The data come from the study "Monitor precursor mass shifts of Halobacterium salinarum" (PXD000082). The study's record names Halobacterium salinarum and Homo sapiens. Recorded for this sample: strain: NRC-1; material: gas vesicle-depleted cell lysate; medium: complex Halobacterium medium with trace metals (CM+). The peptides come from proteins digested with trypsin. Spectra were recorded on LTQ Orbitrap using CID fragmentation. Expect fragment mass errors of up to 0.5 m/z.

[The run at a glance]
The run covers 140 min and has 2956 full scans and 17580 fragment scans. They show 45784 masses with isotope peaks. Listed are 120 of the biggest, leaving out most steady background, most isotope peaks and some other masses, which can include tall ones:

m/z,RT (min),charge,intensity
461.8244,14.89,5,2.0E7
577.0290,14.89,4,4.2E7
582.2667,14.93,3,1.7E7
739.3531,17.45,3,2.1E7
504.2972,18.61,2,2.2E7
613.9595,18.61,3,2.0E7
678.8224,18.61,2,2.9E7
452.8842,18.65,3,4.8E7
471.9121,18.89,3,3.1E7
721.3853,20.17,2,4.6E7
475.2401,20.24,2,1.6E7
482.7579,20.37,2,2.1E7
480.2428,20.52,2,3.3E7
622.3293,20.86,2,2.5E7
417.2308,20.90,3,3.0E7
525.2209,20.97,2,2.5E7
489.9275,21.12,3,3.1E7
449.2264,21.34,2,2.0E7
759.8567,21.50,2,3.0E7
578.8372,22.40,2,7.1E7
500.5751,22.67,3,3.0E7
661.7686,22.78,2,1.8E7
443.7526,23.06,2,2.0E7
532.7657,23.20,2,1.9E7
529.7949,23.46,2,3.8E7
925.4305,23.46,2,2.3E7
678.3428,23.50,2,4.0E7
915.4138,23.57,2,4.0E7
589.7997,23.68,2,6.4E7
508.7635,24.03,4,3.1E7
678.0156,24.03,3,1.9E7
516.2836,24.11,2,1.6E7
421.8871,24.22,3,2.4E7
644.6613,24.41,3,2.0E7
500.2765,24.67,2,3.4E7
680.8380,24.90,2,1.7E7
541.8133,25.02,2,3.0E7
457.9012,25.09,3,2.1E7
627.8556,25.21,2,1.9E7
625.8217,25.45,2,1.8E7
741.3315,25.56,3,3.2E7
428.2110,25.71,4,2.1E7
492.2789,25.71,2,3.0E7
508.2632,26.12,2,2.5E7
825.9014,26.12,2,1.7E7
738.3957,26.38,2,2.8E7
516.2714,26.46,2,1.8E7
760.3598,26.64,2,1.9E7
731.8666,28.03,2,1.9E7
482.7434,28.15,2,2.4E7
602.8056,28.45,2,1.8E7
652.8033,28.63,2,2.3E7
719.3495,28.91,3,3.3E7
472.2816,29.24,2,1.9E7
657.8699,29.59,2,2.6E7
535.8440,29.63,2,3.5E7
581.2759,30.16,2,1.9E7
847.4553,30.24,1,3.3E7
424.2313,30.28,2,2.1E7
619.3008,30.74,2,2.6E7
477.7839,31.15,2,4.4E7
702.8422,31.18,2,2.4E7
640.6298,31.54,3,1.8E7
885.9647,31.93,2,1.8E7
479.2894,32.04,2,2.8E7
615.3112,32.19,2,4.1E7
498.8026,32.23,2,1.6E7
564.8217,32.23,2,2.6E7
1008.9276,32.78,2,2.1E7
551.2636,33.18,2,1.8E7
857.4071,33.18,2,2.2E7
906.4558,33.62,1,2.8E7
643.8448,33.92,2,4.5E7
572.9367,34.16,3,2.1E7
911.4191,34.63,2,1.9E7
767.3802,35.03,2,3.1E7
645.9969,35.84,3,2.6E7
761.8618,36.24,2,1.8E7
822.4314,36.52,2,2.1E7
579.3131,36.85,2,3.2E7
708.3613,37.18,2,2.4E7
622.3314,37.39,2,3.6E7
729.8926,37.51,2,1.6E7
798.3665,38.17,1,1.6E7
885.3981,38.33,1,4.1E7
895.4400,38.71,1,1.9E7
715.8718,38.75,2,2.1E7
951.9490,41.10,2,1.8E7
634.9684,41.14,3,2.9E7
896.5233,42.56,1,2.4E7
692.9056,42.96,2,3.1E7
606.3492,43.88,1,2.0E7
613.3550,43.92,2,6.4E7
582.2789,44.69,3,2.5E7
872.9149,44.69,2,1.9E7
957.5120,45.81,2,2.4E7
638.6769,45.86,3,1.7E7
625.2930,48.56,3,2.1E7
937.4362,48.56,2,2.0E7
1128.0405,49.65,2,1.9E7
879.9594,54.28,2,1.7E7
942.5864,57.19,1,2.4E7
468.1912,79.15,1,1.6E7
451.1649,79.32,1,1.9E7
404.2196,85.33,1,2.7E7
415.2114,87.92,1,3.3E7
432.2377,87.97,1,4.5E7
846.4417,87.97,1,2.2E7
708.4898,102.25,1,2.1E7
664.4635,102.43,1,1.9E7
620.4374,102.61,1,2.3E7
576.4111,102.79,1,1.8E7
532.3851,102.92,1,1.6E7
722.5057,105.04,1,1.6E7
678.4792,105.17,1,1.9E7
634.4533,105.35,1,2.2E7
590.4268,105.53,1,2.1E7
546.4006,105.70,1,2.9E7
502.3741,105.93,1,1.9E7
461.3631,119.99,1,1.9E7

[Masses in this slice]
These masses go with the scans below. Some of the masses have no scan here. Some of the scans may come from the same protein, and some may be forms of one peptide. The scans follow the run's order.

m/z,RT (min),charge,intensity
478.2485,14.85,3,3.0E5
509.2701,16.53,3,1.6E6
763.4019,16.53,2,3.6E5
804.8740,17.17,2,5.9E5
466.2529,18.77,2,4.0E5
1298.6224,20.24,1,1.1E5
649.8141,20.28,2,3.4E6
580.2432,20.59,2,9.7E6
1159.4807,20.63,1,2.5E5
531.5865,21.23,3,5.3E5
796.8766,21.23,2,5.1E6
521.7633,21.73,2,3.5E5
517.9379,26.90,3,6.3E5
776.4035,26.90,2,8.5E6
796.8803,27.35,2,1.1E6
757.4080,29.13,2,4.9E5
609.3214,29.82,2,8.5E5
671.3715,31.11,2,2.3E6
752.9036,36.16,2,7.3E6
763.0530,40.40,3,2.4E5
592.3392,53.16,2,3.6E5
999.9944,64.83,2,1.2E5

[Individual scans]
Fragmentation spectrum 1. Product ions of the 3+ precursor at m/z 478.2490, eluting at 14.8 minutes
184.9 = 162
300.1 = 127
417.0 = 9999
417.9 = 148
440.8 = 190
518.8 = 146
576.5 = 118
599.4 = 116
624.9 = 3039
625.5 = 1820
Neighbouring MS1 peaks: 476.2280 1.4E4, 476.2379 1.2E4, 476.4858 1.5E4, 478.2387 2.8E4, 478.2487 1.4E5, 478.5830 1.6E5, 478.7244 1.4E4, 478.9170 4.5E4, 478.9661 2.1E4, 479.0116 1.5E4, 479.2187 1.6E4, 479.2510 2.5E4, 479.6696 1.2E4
Best candidate: LAPDYHHPIVDR [probable, 90%]
From: Deoxyribodipyrimidine photo-lyase (phr1, Q9HP89)
Peaks accounted for: 417.0 y10³⁺; 624.9 y10²⁺

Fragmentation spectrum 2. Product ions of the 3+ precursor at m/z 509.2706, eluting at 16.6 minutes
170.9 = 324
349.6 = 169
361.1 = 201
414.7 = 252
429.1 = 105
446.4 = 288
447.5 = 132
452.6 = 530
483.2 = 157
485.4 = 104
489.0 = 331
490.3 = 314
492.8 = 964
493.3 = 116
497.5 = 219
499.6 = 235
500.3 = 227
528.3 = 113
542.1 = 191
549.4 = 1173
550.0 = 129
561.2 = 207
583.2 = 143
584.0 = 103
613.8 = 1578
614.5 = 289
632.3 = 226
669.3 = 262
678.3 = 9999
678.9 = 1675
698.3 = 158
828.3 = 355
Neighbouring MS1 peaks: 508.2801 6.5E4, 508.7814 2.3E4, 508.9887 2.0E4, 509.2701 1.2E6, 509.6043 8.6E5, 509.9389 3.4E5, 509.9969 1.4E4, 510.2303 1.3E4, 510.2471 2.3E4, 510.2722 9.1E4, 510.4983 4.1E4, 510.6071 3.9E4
Best candidate: AVEEIRPVAAEADR [secure, 99%]
From: Acyl-CoA dehydrogenase (acd5, Q9HPT2)
Peaks accounted for: 361.1 y3; 414.7 y8²⁺; 429.1 b4; 452.6 y12³⁺; 490.3 y4; 492.8 y9²⁺; 549.4 y10²⁺; 561.2 y5; 613.8 y11²⁺; 632.3 y6; 669.3 y12-H2O²⁺; 678.3 y12²⁺; 698.3 b6; 828.3 y8

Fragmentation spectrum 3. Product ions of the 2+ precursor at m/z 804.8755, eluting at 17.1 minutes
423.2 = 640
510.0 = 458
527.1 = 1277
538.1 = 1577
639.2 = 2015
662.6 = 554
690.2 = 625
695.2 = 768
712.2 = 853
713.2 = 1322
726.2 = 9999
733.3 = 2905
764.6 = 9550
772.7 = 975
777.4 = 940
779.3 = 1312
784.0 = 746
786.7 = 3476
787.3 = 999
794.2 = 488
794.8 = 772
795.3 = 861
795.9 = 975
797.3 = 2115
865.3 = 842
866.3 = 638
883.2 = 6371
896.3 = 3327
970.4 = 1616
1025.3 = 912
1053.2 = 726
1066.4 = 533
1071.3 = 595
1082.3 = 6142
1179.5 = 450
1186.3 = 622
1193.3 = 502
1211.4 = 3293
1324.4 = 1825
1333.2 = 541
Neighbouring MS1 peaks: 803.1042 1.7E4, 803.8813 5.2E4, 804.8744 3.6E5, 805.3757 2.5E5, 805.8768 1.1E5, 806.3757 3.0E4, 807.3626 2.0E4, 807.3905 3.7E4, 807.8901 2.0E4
Best candidate: GQVLEGEVASTDM[Oxidation]EK [secure, 99%]
From: Small ribosomal subunit protein uS17 (rps17, O24786)
Peaks accounted for: 423.2 y3; 527.1 b5; 538.1 y4; 639.2 y5; 662.6 y12²⁺; 695.2 b7-H2O; 712.2 y13²⁺; 713.2 b7; 726.2 y6; 794.2 b8-H2O; 795.3 b8-NH3; 795.9 p-H2O²⁺; 797.3 y7; 865.3 b9-H2O; 883.2 b9; 896.3 y8; 970.4 b10; 1025.3 y9; 1071.3 b11; 1082.3 y10; 1186.3 b12; 1193.3 y11-H2O; 1211.4 y11; 1324.4 y12

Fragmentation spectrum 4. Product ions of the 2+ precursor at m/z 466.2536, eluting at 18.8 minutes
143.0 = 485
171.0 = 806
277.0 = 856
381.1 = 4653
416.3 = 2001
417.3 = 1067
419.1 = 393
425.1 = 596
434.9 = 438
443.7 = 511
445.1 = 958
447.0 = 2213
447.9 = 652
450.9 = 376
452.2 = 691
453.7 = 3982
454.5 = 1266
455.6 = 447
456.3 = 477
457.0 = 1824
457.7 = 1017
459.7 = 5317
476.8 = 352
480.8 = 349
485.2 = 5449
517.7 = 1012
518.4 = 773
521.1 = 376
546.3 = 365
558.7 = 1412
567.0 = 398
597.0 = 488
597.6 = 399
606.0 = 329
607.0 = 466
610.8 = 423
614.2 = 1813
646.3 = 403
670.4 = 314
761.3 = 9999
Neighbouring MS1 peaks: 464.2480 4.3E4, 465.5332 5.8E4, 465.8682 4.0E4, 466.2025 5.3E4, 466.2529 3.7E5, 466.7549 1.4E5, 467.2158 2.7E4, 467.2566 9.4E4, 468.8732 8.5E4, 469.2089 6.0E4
Best candidate: AVFEPNVR [uncertain, 55%]
From: Peptidase S9 family protein (VNG_0409C, Q9HS46), if the peptide is right
Peaks accounted for: 143.0 a2; 171.0 b2; 381.1 y6²⁺; 457.0 p-H2O²⁺; 485.2 y4; 614.2 y5; 761.3 y6

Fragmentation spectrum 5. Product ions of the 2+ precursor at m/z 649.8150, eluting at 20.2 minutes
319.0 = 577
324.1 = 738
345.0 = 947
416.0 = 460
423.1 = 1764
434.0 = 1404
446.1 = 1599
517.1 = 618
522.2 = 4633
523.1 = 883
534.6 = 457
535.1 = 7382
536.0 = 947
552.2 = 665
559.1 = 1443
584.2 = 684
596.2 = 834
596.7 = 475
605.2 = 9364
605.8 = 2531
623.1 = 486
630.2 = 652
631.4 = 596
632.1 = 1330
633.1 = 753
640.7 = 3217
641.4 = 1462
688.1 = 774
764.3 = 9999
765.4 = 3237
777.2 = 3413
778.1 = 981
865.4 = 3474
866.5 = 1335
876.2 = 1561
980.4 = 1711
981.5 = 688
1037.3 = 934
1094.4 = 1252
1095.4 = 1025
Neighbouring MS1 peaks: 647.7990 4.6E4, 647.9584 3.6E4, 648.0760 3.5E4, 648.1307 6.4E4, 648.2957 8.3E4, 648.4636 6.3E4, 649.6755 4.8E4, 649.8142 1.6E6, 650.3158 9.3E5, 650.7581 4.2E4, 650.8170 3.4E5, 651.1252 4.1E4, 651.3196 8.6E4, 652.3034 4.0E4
Best candidate: SHVVVEITDGGDA [secure, 99%]
From: Small ribosomal subunit protein uS17 (rps17, O24786)
Peaks accounted for: 319.0 y4; 324.1 b3; 416.0 y5-H2O; 423.1 b4; 434.0 y5; 517.1 y6-H2O; 522.2 b5; 523.1 b5 M+1; 535.1 y6; 536.0 y6 M+1; 605.2 b12²⁺; 630.2 y7-H2O; 640.7 p-H2O²⁺; 764.3 b7; 765.4 b7 M+1; 777.2 y8; 778.1 y8 M+1; 865.4 b8; 866.5 b8 M+1; 876.2 y9; 980.4 b9; 981.5 b9 M+1; 1037.3 b10; 1094.4 b11; 1095.4 b11 M+1

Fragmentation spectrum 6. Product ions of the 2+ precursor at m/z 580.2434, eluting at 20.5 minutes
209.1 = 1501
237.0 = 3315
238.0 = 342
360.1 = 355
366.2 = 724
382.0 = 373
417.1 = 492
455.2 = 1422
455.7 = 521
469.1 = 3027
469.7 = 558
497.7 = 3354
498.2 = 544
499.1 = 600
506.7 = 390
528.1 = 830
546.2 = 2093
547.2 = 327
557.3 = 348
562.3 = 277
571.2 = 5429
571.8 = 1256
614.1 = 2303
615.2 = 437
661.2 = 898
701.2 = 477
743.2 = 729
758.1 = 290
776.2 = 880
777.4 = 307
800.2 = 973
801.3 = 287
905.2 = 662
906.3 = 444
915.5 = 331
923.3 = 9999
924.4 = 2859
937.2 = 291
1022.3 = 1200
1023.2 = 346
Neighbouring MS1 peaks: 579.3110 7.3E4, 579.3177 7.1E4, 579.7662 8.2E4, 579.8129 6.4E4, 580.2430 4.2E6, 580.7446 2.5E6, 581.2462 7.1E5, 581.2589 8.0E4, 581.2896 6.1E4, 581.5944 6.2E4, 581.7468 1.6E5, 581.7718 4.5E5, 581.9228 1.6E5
Best candidate: HVFDDEGHGF [secure, 99%]
From: Peptidase S9 family protein (VNG_0409C, Q9HS46)
Peaks accounted for: 209.1 a2; 237.0 b2; 360.1 y3; 366.2 b3-H2O; 417.1 y4; 469.1 b8²⁺; 497.7 b9²⁺; 499.1 b4; 528.1 y5-H2O; 546.2 y5; 547.2 y5 M+1; 571.2 p-H2O²⁺; 614.1 b5; 615.2 b5 M+1; 661.2 y6; 743.2 b6; 758.1 y7-H2O; 776.2 y7; 800.2 b7; 801.3 b7 M+1; 905.2 y8-H2O; 906.3 y8-H2O M+1; 923.3 y8; 924.4 y8 M+1; 937.2 b8; 1022.3 y9; 1023.2 y9 M+1

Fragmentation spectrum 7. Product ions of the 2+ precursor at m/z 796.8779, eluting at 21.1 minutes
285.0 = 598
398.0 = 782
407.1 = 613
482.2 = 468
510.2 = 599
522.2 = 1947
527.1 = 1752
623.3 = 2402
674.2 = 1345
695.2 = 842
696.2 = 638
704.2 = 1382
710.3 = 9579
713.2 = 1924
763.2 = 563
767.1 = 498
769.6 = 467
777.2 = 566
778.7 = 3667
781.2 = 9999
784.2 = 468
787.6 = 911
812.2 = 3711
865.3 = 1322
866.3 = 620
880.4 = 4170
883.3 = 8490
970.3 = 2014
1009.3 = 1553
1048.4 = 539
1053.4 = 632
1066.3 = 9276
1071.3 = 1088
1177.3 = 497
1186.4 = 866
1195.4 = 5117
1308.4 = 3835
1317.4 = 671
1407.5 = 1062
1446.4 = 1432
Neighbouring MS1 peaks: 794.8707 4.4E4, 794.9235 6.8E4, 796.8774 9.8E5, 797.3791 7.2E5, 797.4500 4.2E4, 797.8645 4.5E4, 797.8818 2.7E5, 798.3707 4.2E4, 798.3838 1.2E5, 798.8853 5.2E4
Relative to scan 3, the neutral mass is about 16.00 Da lighter. Recurring here: that scan's b5, b7, b9, b10, b11 and b12. Shifted by that mass: scan 3's y3 to 407.1, y4 to 522.2, y5 to 623.3, y6 to 710.3, y7 to 781.2.
Best candidate: GQVLEGEVASTDMEK [secure, 99%]
From: Small ribosomal subunit protein uS17 (rps17, O24786)
Peaks accounted for: 285.0 b3; 398.0 b4; 407.1 y3; 510.2 b5-NH3; 522.2 y4; 527.1 b5; 623.3 y5; 695.2 b7-H2O; 704.2 y13²⁺; 710.3 y6; 713.2 b7; 763.2 y7-H2O; 781.2 y7; 784.2 a8; 787.6 p-H2O²⁺; 812.2 b8; 865.3 b9-H2O; 880.4 y8; 883.3 b9; 970.3 b10; 1009.3 y9; 1048.4 y10-H2O; 1053.4 b11-H2O; 1066.3 y10; 1071.3 b11; 1177.3 y11-H2O; 1186.4 b12; 1195.4 y11; 1308.4 y12; 1317.4 b13; 1407.5 y13; 1446.4 b14

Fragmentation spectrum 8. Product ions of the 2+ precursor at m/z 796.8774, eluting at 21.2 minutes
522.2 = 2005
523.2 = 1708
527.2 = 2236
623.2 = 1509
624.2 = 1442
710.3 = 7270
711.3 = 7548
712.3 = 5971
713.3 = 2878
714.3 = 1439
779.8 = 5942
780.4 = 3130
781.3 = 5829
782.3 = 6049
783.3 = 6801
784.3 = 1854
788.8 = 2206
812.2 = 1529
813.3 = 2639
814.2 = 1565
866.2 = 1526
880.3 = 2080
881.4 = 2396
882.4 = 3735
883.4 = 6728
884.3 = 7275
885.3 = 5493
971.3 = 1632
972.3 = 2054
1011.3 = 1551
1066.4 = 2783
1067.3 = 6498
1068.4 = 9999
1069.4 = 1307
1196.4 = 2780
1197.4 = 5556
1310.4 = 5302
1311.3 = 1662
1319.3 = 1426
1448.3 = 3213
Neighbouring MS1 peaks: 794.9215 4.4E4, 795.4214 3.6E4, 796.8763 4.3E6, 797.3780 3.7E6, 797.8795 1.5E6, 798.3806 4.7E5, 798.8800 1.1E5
Same precursor as scan 7 and at about the same time. Recurring here: that scan's b8, b9, y4, y5, y6, y7, y8 and y10.
Best candidate: GQVLEGEVASTDMEK [probable, 90%]
From: Small ribosomal subunit protein uS17 (rps17, O24786)
Peaks accounted for: 522.2 y4; 527.2 b5; 623.2 y5; 710.3 y6; 713.3 b7; 714.3 b7 M+1; 781.3 y7; 788.8 p-NH3²⁺; 812.2 b8; 880.3 y8; 883.4 b9; 1066.4 y10

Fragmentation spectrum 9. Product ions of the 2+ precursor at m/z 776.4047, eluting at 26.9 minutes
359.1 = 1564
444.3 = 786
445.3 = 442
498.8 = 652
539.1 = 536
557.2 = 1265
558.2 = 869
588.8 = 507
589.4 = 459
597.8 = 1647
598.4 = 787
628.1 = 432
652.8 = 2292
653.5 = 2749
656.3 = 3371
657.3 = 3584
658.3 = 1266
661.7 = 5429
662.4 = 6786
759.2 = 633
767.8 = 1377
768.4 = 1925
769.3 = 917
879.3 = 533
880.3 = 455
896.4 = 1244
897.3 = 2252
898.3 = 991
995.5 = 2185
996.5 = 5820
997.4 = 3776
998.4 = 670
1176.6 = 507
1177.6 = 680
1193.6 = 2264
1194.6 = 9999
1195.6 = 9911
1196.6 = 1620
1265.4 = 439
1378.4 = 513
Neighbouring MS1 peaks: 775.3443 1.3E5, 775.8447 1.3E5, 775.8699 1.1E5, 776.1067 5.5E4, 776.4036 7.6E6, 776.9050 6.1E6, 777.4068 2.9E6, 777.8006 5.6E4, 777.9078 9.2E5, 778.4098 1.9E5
Best candidate: TEQPTPELPDGVIR [secure, 99%]
From: Peptidase S9 family protein (VNG_0409C, Q9HS46)
Peaks accounted for: 359.1 b3; 444.3 y4; 539.1 b5-H2O; 557.2 b5; 597.8 y11²⁺; 652.8 y12-H2O²⁺ or y12-NH3²⁺; 656.3 y6; 661.7 y12²⁺; 879.3 b8-NH3; 896.4 b8; 995.5 y9; 1176.6 y11-NH3; 1193.6 y11

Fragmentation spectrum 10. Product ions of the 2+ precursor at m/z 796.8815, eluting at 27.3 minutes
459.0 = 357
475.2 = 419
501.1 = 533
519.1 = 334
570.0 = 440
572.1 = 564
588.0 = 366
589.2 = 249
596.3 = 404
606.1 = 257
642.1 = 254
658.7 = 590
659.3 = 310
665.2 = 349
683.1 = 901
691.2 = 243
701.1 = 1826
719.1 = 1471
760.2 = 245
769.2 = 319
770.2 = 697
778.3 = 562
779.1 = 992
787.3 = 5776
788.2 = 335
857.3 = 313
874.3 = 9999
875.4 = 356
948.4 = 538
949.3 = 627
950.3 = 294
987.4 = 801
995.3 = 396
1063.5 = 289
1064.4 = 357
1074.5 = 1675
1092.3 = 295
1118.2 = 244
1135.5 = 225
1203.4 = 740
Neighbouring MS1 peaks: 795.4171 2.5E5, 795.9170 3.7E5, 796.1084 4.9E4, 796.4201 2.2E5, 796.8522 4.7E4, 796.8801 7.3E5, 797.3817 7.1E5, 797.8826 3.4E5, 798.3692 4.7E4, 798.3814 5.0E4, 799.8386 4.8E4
Best candidate: EFLESISPTNNADR [secure, 99%]
From: Peptidase S9 family protein (VNG_0409C, Q9HS46)
Peaks accounted for: 475.2 y4; 501.1 b4-H2O; 519.1 b4; 572.1 y5-NH3; 606.1 b5; 658.7 y12²⁺; 719.1 b6; 769.2 y7-H2O; 770.2 y7-NH3; 778.3 a7; 787.3 y7; 857.3 y8-NH3; 874.3 y8; 987.4 y9; 1074.5 y10; 1203.4 y11

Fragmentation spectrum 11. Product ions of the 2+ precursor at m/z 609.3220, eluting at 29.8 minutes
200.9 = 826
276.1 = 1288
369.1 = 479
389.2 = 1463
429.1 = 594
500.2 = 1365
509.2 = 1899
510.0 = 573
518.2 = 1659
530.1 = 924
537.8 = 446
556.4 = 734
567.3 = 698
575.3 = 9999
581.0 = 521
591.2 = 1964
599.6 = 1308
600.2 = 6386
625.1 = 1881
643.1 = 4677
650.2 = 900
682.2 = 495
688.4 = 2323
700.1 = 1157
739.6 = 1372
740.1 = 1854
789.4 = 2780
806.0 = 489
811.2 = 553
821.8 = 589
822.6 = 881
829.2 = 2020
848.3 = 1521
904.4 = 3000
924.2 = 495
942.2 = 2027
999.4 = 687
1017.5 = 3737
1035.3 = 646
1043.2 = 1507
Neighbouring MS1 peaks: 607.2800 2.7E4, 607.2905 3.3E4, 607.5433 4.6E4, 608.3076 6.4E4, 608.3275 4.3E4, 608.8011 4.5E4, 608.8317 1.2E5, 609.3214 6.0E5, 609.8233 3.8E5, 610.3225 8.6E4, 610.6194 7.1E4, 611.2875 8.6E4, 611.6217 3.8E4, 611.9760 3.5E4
Best candidate: VLDVDTGEITR [probable, 95%]
From: Peptidase S9 family protein (VNG_0409C, Q9HS46)
Peaks accounted for: 276.1 y2; 389.2 y3; 500.2 y4-H2O; 518.2 y4; 575.3 y5; 600.2 p-H2O²⁺; 625.1 b6-H2O; 643.1 b6; 682.2 b7-H2O; 700.1 b7; 811.2 b8-H2O; 829.2 b8; 924.2 b9-H2O; 942.2 b9; 1043.2 b10

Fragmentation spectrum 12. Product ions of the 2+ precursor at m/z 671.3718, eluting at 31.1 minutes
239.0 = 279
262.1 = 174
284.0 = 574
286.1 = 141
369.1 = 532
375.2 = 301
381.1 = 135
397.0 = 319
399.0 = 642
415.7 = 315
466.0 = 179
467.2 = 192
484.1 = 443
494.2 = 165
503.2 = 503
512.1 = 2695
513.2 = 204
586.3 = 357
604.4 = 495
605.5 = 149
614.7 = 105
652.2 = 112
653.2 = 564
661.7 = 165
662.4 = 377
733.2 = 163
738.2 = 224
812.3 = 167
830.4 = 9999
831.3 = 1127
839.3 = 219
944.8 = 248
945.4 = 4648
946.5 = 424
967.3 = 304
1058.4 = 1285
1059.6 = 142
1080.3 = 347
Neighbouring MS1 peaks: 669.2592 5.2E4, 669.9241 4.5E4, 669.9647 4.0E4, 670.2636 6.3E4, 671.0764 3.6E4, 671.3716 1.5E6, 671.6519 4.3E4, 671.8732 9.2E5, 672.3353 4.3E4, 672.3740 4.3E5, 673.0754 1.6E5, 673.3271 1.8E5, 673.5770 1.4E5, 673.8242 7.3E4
Best candidate: LGLLDPETGAISR [secure, 99%]
From: Peptidase S9 family protein (VNG_0409C, Q9HS46)
Peaks accounted for: 262.1 y2; 284.0 b3; 369.1 a4; 375.2 y3; 397.0 b4; 415.7 y8²⁺; 484.1 a5; 503.2 y5; 512.1 b5; 513.2 b5 M+1; 662.4 p-H2O²⁺; 738.2 b7; 830.4 y8; 831.3 y8 M+1; 839.3 b8; 945.4 y9; 946.5 y9 M+1; 967.3 b10; 1058.4 y10; 1059.6 y10 M+1; 1080.3 b11

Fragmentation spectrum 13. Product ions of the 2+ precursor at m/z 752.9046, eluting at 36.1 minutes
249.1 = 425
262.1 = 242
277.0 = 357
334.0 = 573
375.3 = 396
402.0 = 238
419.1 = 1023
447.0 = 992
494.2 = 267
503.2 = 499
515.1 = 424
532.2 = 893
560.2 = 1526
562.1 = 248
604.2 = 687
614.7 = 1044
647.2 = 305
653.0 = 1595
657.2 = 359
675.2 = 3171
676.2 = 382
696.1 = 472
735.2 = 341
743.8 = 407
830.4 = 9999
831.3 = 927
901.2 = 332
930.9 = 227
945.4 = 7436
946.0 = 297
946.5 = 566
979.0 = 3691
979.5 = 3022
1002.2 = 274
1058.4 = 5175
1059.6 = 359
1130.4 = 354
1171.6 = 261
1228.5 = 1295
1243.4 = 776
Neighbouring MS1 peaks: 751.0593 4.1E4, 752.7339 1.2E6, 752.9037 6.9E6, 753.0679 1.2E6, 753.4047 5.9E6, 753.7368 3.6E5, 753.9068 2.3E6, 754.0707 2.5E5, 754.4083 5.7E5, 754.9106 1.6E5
Against scan 12, this peptide measures about 163.07 Da heavier. Recurring here: scan 12's y2, y3, y5, y8, y9 and y10. Shifted by that mass: that scan's b3 to 447.0 (b4 here), b4 to 560.2 (b5 here), b5 to 675.2 (b6 here), b10 to 1130.4 (b11 here), b11 to 1243.4 (b12 here).
Best candidate: YLGLLDPETGAISR [secure, 99%]
From: Peptidase S9 family protein (VNG_0409C, Q9HS46)
Peaks accounted for: 249.1 a2; 262.1 y2; 277.0 b2; 334.0 b3; 375.3 y3; 419.1 a4; 447.0 b4; 503.2 y5; 532.2 a5; 560.2 b5; 604.2 y6; 614.7 y12²⁺; 647.2 a6; 657.2 b6-H2O; 675.2 b6; 676.2 b6 M+1; 743.8 p-H2O²⁺; 830.4 y8; 831.3 y8 M+1; 945.4 y9; 1058.4 y10; 1059.6 y10 M+1; 1130.4 b11; 1171.6 y11; 1228.5 y12; 1243.4 b12

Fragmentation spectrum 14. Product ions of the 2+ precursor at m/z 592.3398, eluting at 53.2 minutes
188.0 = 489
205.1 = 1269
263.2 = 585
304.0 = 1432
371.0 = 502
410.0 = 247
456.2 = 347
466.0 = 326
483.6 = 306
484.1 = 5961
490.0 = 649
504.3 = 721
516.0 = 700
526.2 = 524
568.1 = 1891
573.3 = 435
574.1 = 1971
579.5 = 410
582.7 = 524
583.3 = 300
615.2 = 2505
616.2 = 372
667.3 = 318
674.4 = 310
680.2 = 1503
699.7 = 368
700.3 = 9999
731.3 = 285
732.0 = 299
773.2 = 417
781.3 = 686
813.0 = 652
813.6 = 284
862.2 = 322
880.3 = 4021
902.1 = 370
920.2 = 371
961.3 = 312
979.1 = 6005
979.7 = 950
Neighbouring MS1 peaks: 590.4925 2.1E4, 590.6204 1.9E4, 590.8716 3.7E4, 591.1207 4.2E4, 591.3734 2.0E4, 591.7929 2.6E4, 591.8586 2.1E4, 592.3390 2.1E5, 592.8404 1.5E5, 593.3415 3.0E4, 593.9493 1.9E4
Best candidate: unidentified

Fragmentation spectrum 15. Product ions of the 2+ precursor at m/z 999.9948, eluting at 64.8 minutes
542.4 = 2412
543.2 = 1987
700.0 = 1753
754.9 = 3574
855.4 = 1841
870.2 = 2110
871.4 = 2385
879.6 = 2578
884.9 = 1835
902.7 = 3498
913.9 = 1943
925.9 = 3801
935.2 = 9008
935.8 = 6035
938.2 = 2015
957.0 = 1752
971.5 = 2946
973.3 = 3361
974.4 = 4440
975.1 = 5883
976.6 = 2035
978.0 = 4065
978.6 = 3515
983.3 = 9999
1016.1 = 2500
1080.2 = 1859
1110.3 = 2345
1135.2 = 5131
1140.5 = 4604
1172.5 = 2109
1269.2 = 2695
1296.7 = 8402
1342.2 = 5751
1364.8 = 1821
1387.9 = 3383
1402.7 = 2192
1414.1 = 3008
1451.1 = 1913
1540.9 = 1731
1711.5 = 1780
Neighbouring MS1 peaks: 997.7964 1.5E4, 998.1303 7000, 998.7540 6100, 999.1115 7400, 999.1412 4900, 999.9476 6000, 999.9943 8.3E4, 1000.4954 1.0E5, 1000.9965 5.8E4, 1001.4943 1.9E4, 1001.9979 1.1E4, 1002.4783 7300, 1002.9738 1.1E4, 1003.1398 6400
Best candidate: not identified

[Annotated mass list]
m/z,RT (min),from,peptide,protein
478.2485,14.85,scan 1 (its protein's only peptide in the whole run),LAPDYHHPIVDR,phr1 (rests on one peptide)
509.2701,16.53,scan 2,AVEEIRPVAAEADR,acd5
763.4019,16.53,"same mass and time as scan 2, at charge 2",AVEEIRPVAAEADR,acd5
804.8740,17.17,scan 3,GQVLEGEVASTDM[Oxidation]EK,rps17
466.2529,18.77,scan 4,AVFEPNVR (uncertain),"Peptidase S9 family protein (Q9HS46), if the peptide is right"
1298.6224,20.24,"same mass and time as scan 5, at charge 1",SHVVVEITDGGDA,rps17
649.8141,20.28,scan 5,SHVVVEITDGGDA,rps17
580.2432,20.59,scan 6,HVFDDEGHGF,Peptidase S9 family protein (Q9HS46)
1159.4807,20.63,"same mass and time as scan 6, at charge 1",HVFDDEGHGF,Peptidase S9 family protein (Q9HS46)
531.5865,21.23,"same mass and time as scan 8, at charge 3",GQVLEGEVASTDMEK,rps17
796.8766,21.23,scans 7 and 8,GQVLEGEVASTDMEK,rps17
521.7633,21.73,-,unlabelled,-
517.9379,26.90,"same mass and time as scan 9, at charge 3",TEQPTPELPDGVIR,Peptidase S9 family protein (Q9HS46)
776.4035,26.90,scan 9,TEQPTPELPDGVIR,Peptidase S9 family protein (Q9HS46)
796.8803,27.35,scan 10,EFLESISPTNNADR,Peptidase S9 family protein (Q9HS46)
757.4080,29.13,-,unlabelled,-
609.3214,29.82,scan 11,VLDVDTGEITR,Peptidase S9 family protein (Q9HS46)
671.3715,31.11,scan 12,LGLLDPETGAISR,Peptidase S9 family protein (Q9HS46)
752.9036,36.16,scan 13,YLGLLDPETGAISR,Peptidase S9 family protein (Q9HS46)
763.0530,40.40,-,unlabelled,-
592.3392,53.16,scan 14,unlabelled,-
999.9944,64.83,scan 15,unlabelled,-

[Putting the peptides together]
- Scans 3, 5, 7 and 8: 2 peptides of Small ribosomal subunit protein uS17 (rps17, O24786). These scans cover residues 29-43 and 97-109 of its 109 residues.
- Scans 6, 9, 10, 11, 12 and 13: 6 peptides of Peptidase S9 family protein (VNG_0409C, Q9HS46). These scans cover residues 181-191, 226-239, 283-296, 518-531 and 568-577 of its 598 residues. Scan 4 may belong here too.